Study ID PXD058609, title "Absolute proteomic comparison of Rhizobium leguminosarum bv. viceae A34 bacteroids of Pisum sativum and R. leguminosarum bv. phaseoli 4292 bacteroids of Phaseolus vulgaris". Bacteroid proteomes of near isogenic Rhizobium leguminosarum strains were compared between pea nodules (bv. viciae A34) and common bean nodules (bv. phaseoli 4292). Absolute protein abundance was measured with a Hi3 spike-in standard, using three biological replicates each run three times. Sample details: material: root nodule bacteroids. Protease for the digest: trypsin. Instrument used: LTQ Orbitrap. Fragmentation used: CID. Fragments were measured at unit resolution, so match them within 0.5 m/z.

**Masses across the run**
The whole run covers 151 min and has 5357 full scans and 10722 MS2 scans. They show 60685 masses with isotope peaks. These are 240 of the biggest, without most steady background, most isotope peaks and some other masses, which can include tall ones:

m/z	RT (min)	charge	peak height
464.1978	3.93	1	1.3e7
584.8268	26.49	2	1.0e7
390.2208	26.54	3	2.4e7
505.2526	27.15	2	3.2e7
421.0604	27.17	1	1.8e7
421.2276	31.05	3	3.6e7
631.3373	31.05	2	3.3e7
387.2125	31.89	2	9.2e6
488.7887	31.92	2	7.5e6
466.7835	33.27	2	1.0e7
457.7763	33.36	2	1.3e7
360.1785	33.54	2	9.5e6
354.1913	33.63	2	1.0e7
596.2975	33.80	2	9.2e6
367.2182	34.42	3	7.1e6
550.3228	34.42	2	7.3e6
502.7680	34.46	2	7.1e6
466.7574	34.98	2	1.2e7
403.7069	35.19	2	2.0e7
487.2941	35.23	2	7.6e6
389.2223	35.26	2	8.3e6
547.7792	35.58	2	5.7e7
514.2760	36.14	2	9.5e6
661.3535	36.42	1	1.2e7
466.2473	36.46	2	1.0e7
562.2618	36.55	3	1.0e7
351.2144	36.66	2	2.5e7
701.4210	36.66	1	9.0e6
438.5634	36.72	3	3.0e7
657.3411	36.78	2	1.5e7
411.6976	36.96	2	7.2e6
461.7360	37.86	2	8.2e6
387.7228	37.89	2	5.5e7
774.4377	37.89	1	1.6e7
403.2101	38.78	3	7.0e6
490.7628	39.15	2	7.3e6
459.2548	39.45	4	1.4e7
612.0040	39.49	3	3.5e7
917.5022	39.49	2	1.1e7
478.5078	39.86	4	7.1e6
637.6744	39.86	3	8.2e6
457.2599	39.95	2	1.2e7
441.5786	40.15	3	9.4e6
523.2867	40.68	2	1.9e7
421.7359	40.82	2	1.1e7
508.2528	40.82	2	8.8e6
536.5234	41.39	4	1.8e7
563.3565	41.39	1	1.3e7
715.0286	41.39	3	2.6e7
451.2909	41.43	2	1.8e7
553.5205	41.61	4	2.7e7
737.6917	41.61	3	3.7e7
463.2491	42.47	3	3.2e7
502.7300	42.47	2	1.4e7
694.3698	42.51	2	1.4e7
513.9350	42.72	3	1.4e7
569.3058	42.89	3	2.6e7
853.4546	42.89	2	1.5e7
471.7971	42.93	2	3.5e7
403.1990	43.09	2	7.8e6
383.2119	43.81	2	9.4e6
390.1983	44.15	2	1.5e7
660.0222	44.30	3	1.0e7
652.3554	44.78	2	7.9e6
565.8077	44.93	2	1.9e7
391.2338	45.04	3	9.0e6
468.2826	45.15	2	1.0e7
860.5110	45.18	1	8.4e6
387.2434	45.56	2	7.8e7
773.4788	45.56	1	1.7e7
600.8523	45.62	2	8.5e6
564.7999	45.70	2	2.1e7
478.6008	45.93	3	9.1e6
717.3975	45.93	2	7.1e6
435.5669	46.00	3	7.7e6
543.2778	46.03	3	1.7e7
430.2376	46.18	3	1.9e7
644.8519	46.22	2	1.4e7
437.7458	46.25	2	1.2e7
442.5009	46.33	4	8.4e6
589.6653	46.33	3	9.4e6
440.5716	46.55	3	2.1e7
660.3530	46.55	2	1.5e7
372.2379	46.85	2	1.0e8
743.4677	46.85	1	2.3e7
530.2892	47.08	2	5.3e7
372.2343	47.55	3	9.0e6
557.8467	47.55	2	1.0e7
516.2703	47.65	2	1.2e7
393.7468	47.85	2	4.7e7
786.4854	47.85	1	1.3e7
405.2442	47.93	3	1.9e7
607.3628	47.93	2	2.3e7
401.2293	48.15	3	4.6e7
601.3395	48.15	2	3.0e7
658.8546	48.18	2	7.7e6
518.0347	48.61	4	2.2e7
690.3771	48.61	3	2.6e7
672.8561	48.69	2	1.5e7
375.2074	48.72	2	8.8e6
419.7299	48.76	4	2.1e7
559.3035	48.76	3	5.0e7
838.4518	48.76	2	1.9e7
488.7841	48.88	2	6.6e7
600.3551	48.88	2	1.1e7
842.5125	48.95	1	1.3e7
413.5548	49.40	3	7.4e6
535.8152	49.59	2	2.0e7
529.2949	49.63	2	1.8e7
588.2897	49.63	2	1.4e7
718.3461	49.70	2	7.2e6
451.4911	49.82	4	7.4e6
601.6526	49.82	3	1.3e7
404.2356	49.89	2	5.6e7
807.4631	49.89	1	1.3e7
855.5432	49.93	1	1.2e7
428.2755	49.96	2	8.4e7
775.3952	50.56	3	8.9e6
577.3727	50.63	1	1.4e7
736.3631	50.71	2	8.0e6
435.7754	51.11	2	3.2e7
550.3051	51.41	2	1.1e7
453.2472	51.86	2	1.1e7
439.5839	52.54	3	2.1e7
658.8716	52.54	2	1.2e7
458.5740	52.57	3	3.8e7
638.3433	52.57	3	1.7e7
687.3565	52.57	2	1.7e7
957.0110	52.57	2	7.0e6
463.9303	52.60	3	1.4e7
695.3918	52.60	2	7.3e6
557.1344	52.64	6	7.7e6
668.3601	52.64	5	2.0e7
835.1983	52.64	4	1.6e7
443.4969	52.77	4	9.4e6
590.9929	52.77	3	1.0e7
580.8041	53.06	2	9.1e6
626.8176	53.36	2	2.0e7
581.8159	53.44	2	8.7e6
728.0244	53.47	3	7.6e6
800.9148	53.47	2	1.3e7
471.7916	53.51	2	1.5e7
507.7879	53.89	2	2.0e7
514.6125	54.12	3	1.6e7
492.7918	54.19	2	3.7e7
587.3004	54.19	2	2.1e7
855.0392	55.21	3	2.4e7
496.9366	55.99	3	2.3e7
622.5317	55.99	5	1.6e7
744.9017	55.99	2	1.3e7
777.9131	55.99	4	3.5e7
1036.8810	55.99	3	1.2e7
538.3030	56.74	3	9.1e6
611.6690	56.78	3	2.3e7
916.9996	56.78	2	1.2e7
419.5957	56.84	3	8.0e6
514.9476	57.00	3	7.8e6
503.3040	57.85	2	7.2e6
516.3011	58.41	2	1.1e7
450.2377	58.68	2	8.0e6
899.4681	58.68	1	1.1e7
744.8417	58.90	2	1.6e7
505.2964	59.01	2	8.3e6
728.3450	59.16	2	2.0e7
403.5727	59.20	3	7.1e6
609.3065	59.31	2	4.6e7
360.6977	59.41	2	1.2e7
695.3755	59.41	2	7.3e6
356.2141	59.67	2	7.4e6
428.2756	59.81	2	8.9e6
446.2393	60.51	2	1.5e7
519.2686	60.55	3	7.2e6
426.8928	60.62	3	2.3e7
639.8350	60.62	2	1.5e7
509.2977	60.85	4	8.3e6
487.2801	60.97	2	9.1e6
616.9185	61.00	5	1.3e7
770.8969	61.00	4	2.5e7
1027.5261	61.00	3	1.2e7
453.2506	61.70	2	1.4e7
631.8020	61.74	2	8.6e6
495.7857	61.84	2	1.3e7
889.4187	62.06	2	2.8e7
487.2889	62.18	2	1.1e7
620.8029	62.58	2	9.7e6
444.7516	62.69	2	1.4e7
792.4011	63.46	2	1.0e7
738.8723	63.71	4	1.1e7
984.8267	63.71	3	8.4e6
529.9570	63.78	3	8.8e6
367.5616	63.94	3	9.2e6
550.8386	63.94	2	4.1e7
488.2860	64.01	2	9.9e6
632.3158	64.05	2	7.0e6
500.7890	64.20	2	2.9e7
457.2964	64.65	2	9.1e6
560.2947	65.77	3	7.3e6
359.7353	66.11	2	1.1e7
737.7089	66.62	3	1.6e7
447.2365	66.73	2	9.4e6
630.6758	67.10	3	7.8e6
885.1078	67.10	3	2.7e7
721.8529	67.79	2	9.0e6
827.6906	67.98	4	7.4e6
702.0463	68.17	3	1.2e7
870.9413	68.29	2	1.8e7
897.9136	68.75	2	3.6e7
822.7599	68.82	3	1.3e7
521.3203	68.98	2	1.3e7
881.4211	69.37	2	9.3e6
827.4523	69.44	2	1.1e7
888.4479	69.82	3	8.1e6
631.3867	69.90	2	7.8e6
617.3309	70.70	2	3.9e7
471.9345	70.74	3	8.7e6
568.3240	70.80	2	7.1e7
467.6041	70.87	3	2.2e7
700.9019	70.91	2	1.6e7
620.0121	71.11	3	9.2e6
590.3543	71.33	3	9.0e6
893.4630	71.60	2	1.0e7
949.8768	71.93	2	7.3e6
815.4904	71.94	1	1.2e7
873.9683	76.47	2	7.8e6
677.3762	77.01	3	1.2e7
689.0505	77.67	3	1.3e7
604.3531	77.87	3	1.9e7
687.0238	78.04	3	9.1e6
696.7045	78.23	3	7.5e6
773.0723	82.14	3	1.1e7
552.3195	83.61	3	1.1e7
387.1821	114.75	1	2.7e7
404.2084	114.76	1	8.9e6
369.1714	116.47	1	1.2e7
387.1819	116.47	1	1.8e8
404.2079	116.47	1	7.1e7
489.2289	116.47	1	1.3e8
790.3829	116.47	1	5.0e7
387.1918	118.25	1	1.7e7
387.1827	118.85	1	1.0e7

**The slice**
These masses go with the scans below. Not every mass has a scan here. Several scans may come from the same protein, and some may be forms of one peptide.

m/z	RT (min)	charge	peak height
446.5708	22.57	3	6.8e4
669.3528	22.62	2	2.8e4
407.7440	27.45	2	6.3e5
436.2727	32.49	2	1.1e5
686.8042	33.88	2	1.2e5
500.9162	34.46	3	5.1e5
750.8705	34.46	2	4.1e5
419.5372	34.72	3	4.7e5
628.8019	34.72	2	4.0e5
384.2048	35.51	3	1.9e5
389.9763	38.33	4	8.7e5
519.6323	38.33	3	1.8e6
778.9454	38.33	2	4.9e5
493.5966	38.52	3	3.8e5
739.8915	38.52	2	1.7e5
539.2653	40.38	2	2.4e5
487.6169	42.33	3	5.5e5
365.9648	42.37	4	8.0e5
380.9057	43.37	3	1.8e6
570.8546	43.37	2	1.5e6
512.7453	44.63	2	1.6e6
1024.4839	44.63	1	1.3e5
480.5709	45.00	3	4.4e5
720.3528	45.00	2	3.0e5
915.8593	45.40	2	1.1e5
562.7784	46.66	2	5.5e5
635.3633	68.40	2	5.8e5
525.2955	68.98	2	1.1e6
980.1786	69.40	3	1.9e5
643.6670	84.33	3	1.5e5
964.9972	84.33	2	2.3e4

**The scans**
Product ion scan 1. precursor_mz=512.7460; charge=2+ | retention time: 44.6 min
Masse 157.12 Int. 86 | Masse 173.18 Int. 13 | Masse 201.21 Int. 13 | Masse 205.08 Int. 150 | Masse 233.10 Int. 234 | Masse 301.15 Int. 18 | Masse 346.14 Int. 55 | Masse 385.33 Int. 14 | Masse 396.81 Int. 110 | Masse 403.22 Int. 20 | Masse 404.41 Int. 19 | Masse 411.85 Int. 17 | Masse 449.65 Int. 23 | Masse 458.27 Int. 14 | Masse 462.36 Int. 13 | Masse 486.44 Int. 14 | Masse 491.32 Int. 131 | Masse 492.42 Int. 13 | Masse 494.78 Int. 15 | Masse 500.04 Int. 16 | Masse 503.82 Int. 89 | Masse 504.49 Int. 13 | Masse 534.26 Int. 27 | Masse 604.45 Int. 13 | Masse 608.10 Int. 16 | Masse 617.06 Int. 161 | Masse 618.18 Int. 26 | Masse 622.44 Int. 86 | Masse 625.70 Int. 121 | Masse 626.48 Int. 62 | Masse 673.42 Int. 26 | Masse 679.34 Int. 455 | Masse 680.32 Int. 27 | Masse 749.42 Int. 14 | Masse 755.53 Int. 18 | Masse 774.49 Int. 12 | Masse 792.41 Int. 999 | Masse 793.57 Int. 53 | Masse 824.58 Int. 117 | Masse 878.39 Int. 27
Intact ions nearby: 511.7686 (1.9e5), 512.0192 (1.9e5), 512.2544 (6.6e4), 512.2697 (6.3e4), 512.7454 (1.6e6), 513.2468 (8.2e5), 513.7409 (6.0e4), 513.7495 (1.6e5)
Candidate sequences: {"TMLGMSQEK": "confident"}
Source protein: Transcriptional regulator with XRE-family HTH domain (GGE66_002587, A0A7W9ZU11)
What each peak is:
205.08,a2+
233.10,b2+
346.14,b3+
396.81,y7++
403.22,b4+
491.32,y4+
492.42,y4+ isotope
503.82,precursor-H2O++
534.26,b5+
622.44,y5+
679.34,y6+
680.32,y6+ isotope
792.41,y7+
793.57,y7+ isotope
878.39,b8+

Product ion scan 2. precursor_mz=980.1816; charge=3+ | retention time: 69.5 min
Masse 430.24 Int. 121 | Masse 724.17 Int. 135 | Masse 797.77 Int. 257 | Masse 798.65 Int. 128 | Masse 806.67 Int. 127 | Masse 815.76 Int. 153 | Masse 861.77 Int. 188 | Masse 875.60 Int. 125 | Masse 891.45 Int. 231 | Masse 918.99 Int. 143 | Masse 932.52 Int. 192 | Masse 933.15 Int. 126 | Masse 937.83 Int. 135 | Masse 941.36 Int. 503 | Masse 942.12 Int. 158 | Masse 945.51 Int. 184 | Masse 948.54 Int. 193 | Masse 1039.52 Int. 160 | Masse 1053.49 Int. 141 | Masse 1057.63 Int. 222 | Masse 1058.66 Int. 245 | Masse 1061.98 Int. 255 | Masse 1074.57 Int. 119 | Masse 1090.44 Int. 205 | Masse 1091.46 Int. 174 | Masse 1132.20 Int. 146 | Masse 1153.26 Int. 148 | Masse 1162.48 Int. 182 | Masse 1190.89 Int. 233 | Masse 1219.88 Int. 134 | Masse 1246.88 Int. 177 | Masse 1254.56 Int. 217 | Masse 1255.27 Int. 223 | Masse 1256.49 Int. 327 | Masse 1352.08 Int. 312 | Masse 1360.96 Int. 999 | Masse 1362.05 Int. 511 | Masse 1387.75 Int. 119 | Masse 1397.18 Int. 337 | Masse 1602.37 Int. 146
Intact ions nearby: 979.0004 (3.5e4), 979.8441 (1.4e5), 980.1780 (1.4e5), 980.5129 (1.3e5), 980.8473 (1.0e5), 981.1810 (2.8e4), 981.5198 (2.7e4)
Candidate sequences: {"SAEVLDHANHFKDFGLVLEGTVKPDAK selected as M+1": "fairly confident"}
Source protein: Dihydrolipoyl dehydrogenase (lpdA, A0A6P0DJD2)
What each peak is:
430.24,y4+
806.67,b14++
891.45,b16++
941.36,b17++
1039.52,y10-H2O+
1053.49,b19-NH3++ or b19-H2O++
1057.63,y10+
1061.98,b19++
1074.57,b10+
1090.44,b20++
1132.20,b21-H2O++
1153.26,y21-H2O++
1162.48,y21++
1190.89,b22++
1219.88,y22++
1254.56,b23++
1352.08,b25-H2O++ or b25-NH3++
1360.96,b25++

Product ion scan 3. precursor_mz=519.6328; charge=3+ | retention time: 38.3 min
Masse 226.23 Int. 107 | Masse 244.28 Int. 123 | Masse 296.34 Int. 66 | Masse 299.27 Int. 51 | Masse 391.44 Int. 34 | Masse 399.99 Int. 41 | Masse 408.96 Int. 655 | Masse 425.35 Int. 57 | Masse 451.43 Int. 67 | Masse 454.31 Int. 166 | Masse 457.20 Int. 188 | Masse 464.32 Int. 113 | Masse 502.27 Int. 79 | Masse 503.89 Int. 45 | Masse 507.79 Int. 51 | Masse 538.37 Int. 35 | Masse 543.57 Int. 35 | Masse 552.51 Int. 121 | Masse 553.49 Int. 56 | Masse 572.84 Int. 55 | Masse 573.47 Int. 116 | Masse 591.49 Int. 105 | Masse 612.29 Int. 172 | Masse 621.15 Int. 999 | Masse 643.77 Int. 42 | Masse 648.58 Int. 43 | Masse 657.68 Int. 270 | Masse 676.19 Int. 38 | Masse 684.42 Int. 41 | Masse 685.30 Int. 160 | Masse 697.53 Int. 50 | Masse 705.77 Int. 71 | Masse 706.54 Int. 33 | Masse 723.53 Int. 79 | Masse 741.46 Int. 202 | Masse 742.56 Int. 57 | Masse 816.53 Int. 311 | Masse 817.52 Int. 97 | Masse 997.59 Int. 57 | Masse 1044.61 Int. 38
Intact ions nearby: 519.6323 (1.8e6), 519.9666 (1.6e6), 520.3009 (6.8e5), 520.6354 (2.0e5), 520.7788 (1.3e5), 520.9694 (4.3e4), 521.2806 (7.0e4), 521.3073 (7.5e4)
Candidate sequences: {"STKPVVEPQHPLPK": "confident"}
Source protein: Dihydrolipoyl dehydrogenase (lpdA, A0A6P0DJD2)
What each peak is:
226.23,y2-H2O+
244.28,y2+
296.34,y5++
299.27,b3-H2O+
408.96,y7++
454.31,y4+
457.20,y12+++
464.32,y8-H2O++
552.51,b10++
573.47,y5-H2O+
591.49,y5+
612.29,b6+
621.15,y11++
648.58,b12-H2O++
657.68,b12++
685.30,y12++
723.53,b7-H2O+
741.46,b7+
742.56,b7+ isotope
816.53,y7+
817.52,y7+ isotope
1044.61,y9+

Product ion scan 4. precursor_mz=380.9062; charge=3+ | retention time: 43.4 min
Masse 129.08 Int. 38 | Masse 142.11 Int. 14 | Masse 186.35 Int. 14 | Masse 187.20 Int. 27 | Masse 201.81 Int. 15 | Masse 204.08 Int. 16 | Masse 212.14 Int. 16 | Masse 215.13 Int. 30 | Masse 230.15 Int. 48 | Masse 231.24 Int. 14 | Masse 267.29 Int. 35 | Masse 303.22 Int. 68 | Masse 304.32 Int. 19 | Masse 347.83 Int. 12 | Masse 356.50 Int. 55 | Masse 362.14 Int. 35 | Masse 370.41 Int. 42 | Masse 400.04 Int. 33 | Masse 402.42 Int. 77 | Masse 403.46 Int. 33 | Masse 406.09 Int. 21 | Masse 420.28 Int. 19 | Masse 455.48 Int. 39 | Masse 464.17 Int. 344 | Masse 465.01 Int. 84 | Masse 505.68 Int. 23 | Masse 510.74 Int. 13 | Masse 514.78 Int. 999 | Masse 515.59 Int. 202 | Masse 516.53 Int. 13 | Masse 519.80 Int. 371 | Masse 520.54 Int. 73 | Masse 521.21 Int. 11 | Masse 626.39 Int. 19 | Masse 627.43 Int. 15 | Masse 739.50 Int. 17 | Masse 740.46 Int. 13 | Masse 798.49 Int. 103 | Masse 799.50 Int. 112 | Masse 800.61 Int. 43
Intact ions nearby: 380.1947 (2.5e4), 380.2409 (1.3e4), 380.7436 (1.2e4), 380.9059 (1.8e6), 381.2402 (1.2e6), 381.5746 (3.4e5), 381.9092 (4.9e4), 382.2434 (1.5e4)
Candidate sequences: {"ITKPGEIVVGK": "leaning", "LTKPGEIVVGK": "doubtful"}
I/L variants: identical fragment masses.
Source protein: Dihydrolipoyl dehydrogenase (lpdA, A0A6P0DJD2)
What each peak is for the first candidate:
129.08,y1-H2O+
215.13,b2+
303.22,y3+
370.41,b7++
400.04,y8++
402.42,y4+
464.17,y9++
514.78,y10++
798.49,y8+

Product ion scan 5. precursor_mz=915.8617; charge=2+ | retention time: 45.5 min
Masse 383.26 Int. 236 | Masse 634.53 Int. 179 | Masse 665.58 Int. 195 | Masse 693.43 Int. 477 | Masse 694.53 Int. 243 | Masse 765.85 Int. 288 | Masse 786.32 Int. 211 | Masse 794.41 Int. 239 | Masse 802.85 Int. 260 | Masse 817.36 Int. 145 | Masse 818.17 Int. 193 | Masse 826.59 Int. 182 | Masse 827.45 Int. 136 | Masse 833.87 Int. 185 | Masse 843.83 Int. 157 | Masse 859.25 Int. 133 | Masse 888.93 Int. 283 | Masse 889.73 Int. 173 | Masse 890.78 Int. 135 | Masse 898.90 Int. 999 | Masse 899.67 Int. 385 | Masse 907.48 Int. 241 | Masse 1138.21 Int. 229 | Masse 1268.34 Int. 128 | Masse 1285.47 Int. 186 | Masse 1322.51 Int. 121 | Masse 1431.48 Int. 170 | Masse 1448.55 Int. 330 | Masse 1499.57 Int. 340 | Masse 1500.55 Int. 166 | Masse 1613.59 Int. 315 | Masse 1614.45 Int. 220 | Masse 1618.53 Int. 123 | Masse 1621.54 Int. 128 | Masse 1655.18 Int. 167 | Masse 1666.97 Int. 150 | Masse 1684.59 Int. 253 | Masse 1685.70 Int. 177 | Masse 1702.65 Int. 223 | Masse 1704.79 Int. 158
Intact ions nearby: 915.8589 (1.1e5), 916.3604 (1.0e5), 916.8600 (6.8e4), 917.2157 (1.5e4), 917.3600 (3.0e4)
Candidate sequences: no confident match

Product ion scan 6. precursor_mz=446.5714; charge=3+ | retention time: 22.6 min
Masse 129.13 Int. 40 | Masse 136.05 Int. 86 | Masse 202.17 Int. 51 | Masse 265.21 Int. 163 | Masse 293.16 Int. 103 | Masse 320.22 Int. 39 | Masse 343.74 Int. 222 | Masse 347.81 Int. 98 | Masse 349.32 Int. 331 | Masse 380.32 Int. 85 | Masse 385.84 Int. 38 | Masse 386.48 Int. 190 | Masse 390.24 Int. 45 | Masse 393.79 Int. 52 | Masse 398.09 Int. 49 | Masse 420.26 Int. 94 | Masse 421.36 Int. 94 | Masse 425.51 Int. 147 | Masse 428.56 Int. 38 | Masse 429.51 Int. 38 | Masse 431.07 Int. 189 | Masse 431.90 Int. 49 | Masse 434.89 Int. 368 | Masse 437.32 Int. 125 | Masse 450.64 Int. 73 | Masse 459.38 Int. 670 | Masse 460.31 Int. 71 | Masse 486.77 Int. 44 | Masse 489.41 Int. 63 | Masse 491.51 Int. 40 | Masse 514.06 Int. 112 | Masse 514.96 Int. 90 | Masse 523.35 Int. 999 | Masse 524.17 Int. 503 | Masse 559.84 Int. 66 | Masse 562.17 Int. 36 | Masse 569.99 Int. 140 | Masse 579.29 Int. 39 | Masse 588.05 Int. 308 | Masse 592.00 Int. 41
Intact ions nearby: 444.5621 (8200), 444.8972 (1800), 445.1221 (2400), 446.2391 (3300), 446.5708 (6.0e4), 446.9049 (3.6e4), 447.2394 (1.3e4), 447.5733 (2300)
Candidate sequences: {"YEKGTNRVGASR": "confident"}
Source protein: Transcriptional regulator with XRE-family HTH domain (GGE66_002587, A0A7W9ZU11)
What each peak is:
136.05,Y immonium
265.21,a2+
293.16,b2+
349.32,y10+++
380.32,y7++
390.24,y4+
425.51,b7++
431.07,y8++
459.38,y9++
489.41,y5+
523.35,y10++
579.29,b5+
588.05,y11++

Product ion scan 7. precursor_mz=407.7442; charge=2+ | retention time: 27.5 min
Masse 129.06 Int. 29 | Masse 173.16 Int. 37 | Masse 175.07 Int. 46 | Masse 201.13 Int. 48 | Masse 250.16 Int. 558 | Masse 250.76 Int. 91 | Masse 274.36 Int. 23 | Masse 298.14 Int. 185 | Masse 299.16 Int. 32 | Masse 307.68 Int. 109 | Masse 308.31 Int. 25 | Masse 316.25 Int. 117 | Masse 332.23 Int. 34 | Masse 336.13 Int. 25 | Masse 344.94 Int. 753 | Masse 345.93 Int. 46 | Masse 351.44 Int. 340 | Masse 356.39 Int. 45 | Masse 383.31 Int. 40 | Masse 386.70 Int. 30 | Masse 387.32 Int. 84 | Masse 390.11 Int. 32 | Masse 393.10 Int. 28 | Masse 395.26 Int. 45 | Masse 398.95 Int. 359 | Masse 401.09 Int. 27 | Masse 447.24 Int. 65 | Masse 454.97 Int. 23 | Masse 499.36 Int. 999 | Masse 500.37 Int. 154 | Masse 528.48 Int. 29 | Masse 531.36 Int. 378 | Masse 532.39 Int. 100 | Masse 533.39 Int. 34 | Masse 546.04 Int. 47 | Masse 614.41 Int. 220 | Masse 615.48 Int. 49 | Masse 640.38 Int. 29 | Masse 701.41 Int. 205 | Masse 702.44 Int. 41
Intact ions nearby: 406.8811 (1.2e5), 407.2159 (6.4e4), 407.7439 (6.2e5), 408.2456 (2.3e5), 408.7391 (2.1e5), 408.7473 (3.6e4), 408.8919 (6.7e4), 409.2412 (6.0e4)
Candidate sequences: {"ISDPKVR": "leaning"}
Source protein: Transcriptional regulator with XRE-family HTH domain (GGE66_002587, A0A7W9ZU11), if the peptide is right
What each peak is:
173.16,a2+
175.07,y1+
201.13,b2+
250.16,y4++
298.14,b3-H2O+
307.68,y5++
316.25,b3+
351.44,y6++
395.26,b4-H2O+
398.95,precursor-H2O++
499.36,y4+
500.37,y4+ isotope
614.41,y5+
615.48,y5+ isotope
640.38,b6+
701.41,y6+
702.44,y6+ isotope

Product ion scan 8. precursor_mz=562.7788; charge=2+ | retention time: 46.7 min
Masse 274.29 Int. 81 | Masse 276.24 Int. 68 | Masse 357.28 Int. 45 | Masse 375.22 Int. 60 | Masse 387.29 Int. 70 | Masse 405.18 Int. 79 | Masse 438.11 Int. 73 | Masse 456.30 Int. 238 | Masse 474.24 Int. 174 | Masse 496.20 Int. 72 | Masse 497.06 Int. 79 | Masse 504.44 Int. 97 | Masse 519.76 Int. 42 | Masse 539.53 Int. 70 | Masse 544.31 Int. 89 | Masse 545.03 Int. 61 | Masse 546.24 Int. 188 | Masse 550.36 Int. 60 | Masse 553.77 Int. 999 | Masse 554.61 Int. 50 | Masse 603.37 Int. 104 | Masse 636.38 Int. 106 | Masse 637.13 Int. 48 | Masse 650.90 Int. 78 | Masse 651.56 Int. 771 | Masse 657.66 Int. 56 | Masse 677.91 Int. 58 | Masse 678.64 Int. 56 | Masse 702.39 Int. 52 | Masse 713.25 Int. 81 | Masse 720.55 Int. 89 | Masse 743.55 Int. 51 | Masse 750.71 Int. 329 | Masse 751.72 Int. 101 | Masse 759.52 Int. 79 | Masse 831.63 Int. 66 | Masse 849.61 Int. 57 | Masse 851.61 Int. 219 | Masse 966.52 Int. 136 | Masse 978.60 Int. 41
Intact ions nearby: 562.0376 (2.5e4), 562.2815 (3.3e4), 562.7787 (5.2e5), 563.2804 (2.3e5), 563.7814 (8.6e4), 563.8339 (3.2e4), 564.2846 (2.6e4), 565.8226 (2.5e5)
Candidate sequences: {"TGDTVFVEEK": "confident"}
Source protein: Integration host factor subunit beta (ihfB, B5ZN05)
What each peak is:
274.29,b3+
276.24,y2+
357.28,b4-H2O+
375.22,b4+
387.29,y3-H2O+
405.18,y3+
456.30,b5-H2O+
474.24,b5+
504.44,y4+
553.77,precursor-H2O++
603.37,b6-H2O+
651.56,y5+
702.39,b7-H2O+
720.55,b7+
750.71,y6+
751.72,y6+ isotope
831.63,b8-H2O+
849.61,b8+
851.61,y7+
966.52,y8+
978.60,b9+

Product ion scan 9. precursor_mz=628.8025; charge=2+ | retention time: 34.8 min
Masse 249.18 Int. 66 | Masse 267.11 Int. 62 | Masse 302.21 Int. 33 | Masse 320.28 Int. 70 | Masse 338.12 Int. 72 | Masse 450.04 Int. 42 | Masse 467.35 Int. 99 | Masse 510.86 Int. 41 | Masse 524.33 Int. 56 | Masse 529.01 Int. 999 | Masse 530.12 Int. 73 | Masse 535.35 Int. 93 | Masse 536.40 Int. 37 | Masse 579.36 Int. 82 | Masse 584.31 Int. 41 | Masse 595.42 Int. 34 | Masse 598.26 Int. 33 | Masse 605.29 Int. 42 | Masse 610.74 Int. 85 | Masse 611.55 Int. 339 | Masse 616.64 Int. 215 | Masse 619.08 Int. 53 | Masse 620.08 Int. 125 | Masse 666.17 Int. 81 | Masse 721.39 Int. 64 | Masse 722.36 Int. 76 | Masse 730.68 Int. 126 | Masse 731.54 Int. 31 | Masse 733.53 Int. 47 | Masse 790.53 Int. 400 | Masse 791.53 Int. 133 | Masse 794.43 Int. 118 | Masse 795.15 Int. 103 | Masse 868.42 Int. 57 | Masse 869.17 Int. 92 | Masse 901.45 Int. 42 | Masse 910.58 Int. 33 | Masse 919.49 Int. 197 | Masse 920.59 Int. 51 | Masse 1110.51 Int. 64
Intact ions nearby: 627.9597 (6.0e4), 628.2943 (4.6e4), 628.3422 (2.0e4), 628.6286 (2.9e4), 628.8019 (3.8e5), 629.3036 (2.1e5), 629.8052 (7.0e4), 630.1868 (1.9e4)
Candidate sequences: {"AEHEGVVC[+57.0215]VEK": "confident"}
Source protein: Dihydrolipoyl dehydrogenase (lpdA, A0A6P0DJD2)
What each peak is:
320.28,b3-H2O+
338.12,b3+
467.35,b4+
524.33,b5+
529.01,y9++
535.35,y4+
536.40,y4+ isotope
605.29,b6-H2O+
620.08,precursor-H2O++
722.36,b7+
733.53,y6+
790.53,y7+
791.53,y7+ isotope
901.45,y8-H2O+
919.49,y8+
920.59,y8+ isotope
1110.51,b10+

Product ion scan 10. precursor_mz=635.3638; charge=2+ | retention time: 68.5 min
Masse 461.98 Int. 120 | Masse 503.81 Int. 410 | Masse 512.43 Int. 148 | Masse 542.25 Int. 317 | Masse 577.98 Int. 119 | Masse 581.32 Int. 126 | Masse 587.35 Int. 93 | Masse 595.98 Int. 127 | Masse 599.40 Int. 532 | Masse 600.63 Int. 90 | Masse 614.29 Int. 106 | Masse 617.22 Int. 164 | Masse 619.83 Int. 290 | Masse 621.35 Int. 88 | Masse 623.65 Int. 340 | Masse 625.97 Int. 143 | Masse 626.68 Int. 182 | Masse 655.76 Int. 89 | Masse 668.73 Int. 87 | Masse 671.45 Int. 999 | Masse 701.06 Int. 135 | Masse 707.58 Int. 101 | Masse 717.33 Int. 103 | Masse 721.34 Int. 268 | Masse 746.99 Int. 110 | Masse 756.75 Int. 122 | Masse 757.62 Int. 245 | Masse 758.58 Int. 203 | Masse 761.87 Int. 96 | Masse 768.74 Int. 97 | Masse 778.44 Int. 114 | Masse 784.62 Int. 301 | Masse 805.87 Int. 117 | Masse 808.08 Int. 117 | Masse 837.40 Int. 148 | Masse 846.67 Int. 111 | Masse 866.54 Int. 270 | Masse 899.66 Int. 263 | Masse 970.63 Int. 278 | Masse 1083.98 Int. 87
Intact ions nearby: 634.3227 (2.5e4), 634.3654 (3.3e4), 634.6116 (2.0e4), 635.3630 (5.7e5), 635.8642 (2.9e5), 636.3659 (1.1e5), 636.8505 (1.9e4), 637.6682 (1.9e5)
Candidate sequences: {"SVLADLPAAVASR": "fairly confident"}
Source protein: Bifunctional protein PutA (DLJ82_5280, A0A2Z4YNM6)
What each peak is:
542.25,y11++
581.32,b6-H2O+
599.40,b6+
626.68,precursor-H2O++
671.45,y7+
784.62,y8+
899.66,y9+
970.63,y10+

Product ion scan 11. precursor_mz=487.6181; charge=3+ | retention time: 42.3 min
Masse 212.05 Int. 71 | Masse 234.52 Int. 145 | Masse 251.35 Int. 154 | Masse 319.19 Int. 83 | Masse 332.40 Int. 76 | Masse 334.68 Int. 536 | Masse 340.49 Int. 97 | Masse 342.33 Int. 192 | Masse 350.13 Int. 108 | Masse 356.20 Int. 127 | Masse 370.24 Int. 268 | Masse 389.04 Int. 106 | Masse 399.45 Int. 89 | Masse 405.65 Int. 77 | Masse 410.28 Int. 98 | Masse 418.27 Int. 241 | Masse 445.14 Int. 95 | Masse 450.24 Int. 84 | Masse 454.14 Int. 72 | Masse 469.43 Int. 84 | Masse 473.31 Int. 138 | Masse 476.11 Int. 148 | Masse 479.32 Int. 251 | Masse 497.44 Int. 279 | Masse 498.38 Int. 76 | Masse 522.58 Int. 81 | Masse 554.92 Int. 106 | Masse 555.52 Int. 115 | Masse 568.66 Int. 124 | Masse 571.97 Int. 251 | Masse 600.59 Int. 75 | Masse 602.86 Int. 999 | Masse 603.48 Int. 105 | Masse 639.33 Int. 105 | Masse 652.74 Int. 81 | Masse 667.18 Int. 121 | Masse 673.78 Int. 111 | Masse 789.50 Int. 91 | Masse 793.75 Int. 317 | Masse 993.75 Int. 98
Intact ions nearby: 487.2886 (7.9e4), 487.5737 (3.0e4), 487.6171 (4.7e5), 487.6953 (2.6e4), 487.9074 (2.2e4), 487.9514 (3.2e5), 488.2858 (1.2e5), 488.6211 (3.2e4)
Candidate sequences: {"KKPNPIDIHVGSR": "confident"}
Source protein: Transcriptional regulator with XRE-family HTH domain (GGE66_002587, A0A7W9ZU11)
What each peak is:
319.19,y3+
334.68,y6++
370.24,y10+++
418.27,y4+
445.14,b8-H2O++ or y12+++
454.14,b8++
497.44,y9++
522.58,b9++
555.52,y5+
571.97,b10++
600.59,b11++
602.86,y11++
667.18,y12++
793.75,b7+
993.75,y9+

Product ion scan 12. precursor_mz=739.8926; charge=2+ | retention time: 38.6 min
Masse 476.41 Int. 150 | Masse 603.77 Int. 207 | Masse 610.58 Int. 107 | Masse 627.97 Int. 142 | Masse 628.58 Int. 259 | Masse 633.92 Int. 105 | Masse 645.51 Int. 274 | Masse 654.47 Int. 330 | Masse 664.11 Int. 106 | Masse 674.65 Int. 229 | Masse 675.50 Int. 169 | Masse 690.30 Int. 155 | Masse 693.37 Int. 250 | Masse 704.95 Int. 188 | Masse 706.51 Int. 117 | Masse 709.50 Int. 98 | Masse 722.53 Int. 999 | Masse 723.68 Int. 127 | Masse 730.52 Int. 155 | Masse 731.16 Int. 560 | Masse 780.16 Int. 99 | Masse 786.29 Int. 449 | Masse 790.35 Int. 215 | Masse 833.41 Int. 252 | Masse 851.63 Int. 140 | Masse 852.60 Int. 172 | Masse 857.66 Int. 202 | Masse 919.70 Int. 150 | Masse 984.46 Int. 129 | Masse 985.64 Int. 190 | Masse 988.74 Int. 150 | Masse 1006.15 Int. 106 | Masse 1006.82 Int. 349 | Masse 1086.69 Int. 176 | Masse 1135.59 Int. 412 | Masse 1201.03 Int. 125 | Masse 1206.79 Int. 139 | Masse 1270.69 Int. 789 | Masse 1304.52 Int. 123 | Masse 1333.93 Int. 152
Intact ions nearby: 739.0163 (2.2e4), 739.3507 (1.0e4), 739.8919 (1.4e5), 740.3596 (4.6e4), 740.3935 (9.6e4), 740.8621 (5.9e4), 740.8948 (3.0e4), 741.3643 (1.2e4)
Candidate sequences: {"AHALTQASAPQVER": "confident"}
Source protein: Prenyltransferase (GGE66_006433, A0A7X0DX15)
What each peak is:
476.41,b5-H2O+
628.58,y5+
693.37,b7+
731.16,precursor-H2O++
786.29,y7+
833.41,b9-H2O+
851.63,b9+
857.66,y8+
985.64,y9+
1086.69,y10+
1270.69,y12+

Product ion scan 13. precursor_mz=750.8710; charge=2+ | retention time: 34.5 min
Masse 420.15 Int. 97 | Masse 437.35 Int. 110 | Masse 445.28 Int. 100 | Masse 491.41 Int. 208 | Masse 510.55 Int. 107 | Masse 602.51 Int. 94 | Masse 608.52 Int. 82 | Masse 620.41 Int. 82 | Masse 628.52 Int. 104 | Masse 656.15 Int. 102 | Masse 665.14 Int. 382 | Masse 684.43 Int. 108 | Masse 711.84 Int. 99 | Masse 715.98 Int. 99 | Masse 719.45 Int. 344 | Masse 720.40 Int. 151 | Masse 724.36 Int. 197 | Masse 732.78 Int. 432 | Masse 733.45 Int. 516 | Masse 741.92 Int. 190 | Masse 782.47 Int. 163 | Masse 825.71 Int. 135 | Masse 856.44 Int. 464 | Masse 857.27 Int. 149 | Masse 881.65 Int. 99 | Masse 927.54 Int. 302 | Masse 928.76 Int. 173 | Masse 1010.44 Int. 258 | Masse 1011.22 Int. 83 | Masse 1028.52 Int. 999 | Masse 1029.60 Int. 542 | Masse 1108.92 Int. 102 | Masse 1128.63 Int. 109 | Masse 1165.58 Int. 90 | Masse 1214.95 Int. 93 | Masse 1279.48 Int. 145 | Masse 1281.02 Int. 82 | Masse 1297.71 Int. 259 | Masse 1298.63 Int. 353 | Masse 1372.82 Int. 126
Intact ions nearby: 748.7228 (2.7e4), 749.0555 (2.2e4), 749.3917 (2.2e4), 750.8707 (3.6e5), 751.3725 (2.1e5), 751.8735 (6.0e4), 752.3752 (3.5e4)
Candidate sequences: {"ATNSVTAHVETADGK": "confident"}
Source protein: Dihydrolipoyl dehydrogenase (lpdA, A0A6P0DJD2)
What each peak is:
445.28,a5+
491.41,y5+
620.41,y6+
665.14,y13++
719.45,y7+
720.40,y7+ isotope
741.92,precursor-H2O++
782.47,b8+
856.44,y8+
857.27,y8+ isotope
881.65,b9+
927.54,y9+
1028.52,y10+
1029.60,y10+ isotope
1165.58,b12-NH3+
1297.71,b13+

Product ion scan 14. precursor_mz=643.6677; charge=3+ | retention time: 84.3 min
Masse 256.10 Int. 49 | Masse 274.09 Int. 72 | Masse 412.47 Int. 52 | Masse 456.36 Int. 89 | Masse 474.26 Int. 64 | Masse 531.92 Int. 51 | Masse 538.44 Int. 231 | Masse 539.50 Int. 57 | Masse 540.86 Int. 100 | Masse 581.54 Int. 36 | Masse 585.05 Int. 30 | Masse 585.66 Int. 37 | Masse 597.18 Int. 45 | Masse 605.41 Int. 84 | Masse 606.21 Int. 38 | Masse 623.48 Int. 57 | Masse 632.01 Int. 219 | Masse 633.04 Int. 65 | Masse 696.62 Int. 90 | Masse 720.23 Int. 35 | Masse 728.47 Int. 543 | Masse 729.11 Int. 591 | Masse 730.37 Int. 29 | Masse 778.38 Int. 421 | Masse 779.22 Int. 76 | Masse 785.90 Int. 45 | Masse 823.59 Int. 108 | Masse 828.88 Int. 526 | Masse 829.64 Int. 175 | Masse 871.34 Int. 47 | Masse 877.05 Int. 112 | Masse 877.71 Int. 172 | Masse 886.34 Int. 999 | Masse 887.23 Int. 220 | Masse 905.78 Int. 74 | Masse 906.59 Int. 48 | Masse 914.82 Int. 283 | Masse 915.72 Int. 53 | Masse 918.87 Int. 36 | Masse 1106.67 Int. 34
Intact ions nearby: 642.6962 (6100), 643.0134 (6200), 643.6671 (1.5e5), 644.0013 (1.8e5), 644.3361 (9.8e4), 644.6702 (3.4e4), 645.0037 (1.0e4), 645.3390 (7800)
Candidate sequences: {"TGDTVFVEEKWVPFFK": "confident"}
Source protein: Integration host factor subunit beta (ihfB, B5ZN05)
What each peak is:
256.10,b3-H2O+
274.09,b3+
412.47,y6++
456.36,b5-H2O+
474.26,b5+
531.92,y8-H2O++
538.44,y4+
539.50,y4+ isotope
540.86,y8++
605.41,y9++
696.62,b12++
728.47,y11++
778.38,y12++
823.59,y6+
828.88,y13++
877.05,y14-H2O++
886.34,y14++
914.82,y15++
1106.67,b10+

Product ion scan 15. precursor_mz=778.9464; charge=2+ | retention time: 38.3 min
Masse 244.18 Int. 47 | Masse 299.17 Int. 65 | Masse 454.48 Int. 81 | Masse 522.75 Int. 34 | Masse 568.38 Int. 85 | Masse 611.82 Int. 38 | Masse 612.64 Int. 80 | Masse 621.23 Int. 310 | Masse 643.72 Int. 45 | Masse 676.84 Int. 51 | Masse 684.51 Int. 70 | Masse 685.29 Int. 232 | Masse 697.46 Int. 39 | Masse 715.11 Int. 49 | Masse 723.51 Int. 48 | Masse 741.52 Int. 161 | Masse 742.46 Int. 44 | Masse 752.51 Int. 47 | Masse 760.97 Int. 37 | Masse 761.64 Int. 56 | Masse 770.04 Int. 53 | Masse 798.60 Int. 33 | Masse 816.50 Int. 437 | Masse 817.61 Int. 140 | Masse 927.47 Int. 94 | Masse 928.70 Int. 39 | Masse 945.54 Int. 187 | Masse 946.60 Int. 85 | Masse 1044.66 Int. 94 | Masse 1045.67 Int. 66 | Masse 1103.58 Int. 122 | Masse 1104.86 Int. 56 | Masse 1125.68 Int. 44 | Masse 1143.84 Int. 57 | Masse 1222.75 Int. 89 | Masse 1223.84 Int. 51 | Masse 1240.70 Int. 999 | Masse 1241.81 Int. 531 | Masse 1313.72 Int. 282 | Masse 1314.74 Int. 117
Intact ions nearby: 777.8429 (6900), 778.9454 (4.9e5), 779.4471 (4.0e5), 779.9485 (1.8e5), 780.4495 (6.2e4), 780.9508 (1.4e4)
Same neutral mass as scan 3, at another charge and at about the same time. The peaks in common include scan 3's b7+, y2+, y4+, y7+, y9+, y11++ and y12++.
Candidate sequences: {"STKPVVEPQHPLPK": "confident"}
Source protein: Dihydrolipoyl dehydrogenase (lpdA, A0A6P0DJD2)
What each peak is:
244.18,y2+
299.17,b3-H2O+
454.48,y4+
522.75,y9++
621.23,y11++
685.29,y12++
723.51,b7-H2O+
741.52,b7+
742.46,b7+ isotope
770.04,precursor-H2O++
798.60,y7-H2O+
816.50,y7+
817.61,y7+ isotope
927.47,y8-H2O+
945.54,y8+
946.60,y8+ isotope
1044.66,y9+
1045.67,y9+ isotope
1103.58,b10+
1125.68,y10-H2O+
1143.84,y10+
1222.75,y11-H2O+
1223.84,y11-H2O+ isotope
1240.70,y11+
1241.81,y11+ isotope
1313.72,b12+
1314.74,b12+ isotope

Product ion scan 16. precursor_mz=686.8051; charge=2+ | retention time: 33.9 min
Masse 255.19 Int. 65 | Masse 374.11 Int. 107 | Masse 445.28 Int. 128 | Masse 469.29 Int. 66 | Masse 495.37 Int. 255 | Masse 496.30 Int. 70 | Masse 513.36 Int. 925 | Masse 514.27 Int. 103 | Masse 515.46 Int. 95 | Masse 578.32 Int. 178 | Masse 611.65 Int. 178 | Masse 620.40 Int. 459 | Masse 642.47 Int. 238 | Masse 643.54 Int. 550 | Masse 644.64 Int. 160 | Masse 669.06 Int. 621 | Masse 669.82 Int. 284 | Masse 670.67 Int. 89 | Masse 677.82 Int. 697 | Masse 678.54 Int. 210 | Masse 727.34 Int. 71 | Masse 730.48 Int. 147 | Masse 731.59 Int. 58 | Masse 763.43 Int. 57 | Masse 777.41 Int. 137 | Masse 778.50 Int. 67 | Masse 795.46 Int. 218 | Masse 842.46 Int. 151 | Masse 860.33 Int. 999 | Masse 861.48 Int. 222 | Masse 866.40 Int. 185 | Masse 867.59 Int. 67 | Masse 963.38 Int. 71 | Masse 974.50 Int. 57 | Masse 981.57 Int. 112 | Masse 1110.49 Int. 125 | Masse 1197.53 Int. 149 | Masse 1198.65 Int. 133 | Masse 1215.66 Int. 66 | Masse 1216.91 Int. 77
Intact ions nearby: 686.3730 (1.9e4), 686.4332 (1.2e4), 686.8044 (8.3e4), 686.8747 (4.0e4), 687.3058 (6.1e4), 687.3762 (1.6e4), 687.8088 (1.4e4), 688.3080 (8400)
Candidate sequences: {"ERLNPGQADEED": "confident"}
Source protein: Integration host factor subunit beta (ihfB, B5ZN05)
What each peak is:
374.11,y3-H2O+
495.37,b4-H2O+
513.36,b4+
514.27,b4+ isotope
578.32,y5+
620.40,b11++
677.82,precursor-H2O++
763.43,y7+
777.41,b7-H2O+
795.46,b7+
842.46,y8-H2O+
860.33,y8+
861.48,y8+ isotope
866.40,b8+
867.59,b8+ isotope
963.38,b9-H2O+
974.50,y9+
981.57,b9+
1110.49,b10+

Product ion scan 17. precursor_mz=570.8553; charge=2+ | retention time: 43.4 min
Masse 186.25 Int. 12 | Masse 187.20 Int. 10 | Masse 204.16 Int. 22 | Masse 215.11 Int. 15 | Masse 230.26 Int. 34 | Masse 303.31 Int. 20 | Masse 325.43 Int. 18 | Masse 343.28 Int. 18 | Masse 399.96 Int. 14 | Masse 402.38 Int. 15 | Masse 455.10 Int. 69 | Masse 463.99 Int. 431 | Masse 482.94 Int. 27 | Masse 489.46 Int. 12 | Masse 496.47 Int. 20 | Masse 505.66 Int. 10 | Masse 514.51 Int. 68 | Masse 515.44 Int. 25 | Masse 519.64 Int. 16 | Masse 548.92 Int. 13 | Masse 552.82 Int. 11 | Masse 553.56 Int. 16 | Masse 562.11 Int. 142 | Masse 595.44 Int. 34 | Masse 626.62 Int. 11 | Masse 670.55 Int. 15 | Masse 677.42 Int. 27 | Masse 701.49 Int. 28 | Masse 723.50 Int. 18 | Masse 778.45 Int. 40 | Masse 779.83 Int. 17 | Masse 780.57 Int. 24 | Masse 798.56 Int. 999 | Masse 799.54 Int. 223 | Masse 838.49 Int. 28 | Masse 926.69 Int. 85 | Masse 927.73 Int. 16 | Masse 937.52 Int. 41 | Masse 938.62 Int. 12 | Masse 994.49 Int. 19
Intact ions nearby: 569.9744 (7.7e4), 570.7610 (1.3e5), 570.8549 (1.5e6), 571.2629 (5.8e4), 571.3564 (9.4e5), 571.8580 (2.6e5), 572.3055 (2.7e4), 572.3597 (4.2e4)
Candidate sequences: {"ITKPGEIVVGK": "leaning", "LTKPGEIVVGK": "doubtful"}
I/L variants: identical fragment masses.
Source protein: Dihydrolipoyl dehydrogenase (lpdA, A0A6P0DJD2)
What each peak is for the first candidate:
204.16,y2+
303.31,y3+
463.99,y9++
514.51,y10++
562.11,precursor-H2O++
701.49,y7+
780.57,y8-H2O+
798.56,y8+
799.54,y8+ isotope
838.49,b8+
926.69,y9+
927.73,y9+ isotope
937.52,b9+
938.62,b9+ isotope

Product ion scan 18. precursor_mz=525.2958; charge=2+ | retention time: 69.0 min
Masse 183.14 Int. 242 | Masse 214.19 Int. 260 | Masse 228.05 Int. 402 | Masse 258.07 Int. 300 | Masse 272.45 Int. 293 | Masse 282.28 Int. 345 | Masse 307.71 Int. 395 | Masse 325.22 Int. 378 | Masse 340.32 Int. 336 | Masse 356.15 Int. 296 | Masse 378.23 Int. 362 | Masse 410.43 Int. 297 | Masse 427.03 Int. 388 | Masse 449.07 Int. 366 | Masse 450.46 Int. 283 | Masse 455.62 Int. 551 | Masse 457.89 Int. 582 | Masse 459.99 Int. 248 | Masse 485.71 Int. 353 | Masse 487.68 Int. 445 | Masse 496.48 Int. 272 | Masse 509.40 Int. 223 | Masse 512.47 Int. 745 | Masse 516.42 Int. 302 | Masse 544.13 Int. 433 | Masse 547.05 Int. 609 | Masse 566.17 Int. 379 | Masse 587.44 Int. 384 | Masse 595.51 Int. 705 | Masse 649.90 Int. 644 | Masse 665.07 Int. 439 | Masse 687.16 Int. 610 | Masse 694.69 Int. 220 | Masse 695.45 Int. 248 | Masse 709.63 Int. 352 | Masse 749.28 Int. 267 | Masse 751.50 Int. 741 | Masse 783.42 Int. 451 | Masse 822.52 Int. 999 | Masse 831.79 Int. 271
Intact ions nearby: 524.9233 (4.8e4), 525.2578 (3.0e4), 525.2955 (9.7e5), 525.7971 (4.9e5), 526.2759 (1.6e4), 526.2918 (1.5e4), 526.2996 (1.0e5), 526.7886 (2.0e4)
Candidate sequences: {"LNAGVGFLMK": "leaning"}
Source protein: Dihydrolipoyl dehydrogenase (lpdA, A0A6P0DJD2), if the peptide is right
What each peak is:
282.28,b3-NH3+
356.15,b4+
512.47,b6+
516.42,precursor-H2O++
595.51,y5+
694.69,y6+
751.50,y7+
822.52,y8+

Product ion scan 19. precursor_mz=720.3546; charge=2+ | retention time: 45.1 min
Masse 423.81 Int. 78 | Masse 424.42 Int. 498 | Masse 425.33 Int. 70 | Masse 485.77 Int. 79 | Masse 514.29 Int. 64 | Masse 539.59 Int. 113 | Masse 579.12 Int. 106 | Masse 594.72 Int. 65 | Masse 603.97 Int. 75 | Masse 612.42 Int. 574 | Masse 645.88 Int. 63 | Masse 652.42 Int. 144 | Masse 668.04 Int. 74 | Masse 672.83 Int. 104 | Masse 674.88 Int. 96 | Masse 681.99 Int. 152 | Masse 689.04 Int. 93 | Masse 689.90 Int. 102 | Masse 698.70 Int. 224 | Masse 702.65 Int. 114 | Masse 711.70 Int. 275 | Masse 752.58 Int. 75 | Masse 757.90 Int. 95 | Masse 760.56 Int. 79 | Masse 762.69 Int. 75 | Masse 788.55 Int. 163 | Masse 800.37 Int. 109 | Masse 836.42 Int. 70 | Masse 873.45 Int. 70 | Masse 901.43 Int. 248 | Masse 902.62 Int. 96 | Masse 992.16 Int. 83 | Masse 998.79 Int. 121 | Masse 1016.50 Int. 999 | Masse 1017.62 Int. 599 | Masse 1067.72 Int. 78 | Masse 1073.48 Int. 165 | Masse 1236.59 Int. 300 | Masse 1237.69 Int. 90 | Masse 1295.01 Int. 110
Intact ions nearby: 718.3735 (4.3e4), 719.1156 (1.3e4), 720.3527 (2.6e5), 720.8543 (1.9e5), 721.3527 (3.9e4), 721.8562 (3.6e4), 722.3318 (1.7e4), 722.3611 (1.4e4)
Candidate sequences: {"TDRGC[+57.0215]VVIDGYGK": "confident"}
Source protein: Dihydrolipoyl dehydrogenase (lpdA, A0A6P0DJD2)
What each peak is:
424.42,y4+
425.33,y4+ isotope
612.42,y11++
652.42,y6+
711.70,precursor-H2O++
788.55,b7+
873.45,a8+
901.43,b8+
902.62,b8+ isotope
1016.50,b9+
1017.62,b9+ isotope
1067.72,y10+
1073.48,b10+
1236.59,b11+
1237.69,b11+ isotope

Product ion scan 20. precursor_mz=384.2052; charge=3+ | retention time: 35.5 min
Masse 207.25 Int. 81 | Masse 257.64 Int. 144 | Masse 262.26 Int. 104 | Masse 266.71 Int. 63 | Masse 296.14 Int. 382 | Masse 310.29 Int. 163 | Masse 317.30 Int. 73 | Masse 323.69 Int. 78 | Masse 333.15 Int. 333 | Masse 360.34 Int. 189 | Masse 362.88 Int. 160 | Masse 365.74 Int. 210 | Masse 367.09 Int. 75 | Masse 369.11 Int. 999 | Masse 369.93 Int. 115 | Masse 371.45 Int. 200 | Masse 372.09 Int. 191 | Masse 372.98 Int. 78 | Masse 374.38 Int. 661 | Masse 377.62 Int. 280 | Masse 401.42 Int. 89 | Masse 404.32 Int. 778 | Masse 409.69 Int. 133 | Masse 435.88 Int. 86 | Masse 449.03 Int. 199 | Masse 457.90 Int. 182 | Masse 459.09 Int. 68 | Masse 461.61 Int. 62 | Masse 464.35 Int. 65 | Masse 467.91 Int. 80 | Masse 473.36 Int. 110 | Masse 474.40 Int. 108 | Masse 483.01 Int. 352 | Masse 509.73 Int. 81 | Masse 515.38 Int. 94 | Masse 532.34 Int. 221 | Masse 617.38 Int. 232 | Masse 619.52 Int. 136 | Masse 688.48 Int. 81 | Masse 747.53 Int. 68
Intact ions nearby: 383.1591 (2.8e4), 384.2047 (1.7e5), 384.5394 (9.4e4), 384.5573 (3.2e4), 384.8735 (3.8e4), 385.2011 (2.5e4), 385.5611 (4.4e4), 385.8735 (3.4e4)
Candidate sequences: {"ADRYLQAASR": "confident"}
Source protein: Prenyltransferase (GGE66_006433, A0A7X0DX15)
What each peak is:
262.26,y2+
266.71,y5++
310.29,b5++
333.15,y3+
374.38,b6++
404.32,y4+
409.69,b7++
483.01,y8++
515.38,y5-NH3+
532.34,y5+
619.52,b5+
747.53,b6+

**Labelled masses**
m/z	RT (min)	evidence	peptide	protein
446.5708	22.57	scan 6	YEKGTNRVGASR	Transcriptional regulator with XRE-family HTH domain (A0A7W9ZU11)
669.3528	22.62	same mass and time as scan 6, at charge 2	YEKGTNRVGASR	Transcriptional regulator with XRE-family HTH domain (A0A7W9ZU11)
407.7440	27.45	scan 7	ISDPKVR (uncertain)	Transcriptional regulator with XRE-family HTH domain (A0A7W9ZU11), if the peptide is right
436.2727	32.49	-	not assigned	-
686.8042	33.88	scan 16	ERLNPGQADEED	ihfB
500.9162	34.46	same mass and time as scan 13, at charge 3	ATNSVTAHVETADGK	lpdA
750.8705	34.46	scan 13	ATNSVTAHVETADGK	lpdA
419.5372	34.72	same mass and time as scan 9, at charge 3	AEHEGVVC[+57.0215]VEK	lpdA
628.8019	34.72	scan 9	AEHEGVVC[+57.0215]VEK	lpdA
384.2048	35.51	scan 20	ADRYLQAASR	Prenyltransferase (A0A7X0DX15)
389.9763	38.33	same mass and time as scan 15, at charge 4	STKPVVEPQHPLPK	lpdA
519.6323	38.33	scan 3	STKPVVEPQHPLPK	lpdA
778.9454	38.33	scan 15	STKPVVEPQHPLPK	lpdA
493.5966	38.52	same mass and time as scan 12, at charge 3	AHALTQASAPQVER	Prenyltransferase (A0A7X0DX15)
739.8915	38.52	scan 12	AHALTQASAPQVER	Prenyltransferase (A0A7X0DX15)
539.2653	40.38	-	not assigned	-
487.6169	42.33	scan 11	KKPNPIDIHVGSR	Transcriptional regulator with XRE-family HTH domain (A0A7W9ZU11)
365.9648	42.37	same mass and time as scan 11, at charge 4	KKPNPIDIHVGSR	Transcriptional regulator with XRE-family HTH domain (A0A7W9ZU11)
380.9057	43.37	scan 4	ITKPGEIVVGK (I or L uncertain)	lpdA
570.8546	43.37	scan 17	ITKPGEIVVGK (I or L uncertain)	lpdA
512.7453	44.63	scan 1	TMLGMSQEK	Transcriptional regulator with XRE-family HTH domain (A0A7W9ZU11)
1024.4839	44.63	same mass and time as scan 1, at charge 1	TMLGMSQEK	Transcriptional regulator with XRE-family HTH domain (A0A7W9ZU11)
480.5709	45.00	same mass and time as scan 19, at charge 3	TDRGC[+57.0215]VVIDGYGK	lpdA
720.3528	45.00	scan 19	TDRGC[+57.0215]VVIDGYGK	lpdA
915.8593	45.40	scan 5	not assigned	-
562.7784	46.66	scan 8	TGDTVFVEEK	ihfB
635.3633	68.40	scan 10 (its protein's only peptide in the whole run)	SVLADLPAAVASR	Bifunctional protein PutA (A0A2Z4YNM6) (rests on one peptide)
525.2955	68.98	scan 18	LNAGVGFLMK (uncertain)	lpdA, if the peptide is right
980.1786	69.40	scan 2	SAEVLDHANHFKDFGLVLEGTVKPDAK selected as M+1	lpdA
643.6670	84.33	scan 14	TGDTVFVEEKWVPFFK	ihfB
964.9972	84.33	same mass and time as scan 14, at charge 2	TGDTVFVEEKWVPFFK	ihfB

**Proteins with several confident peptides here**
- Scans 1, 6 and 11: 3 peptides of Transcriptional regulator with XRE-family HTH domain (GGE66_002587, A0A7W9ZU11). These scans cover residues 6-18, 24-32 and 47-58 of its 139 residues. Scan 7 may belong here too.
- Scans 2, 3, 4, 9, 13, 15, 17 and 19: 6 peptides of Dihydrolipoyl dehydrogenase (lpdA, A0A6P0DJD2). These scans cover residues 56-82, 117-141, 259-273, 304-316 and 338-348 of its 482 residues. Scan 18 may belong here too.
- Scans 8, 14 and 16: 3 peptides of Integration host factor subunit beta (ihfB, B5ZN05). These scans cover residues 66-81 and 88-99 of its 99 residues.
- Scans 12 and 20: 2 peptides of Prenyltransferase (GGE66_006433, A0A7X0DX15). These scans cover residues 204-227 of its 517 residues.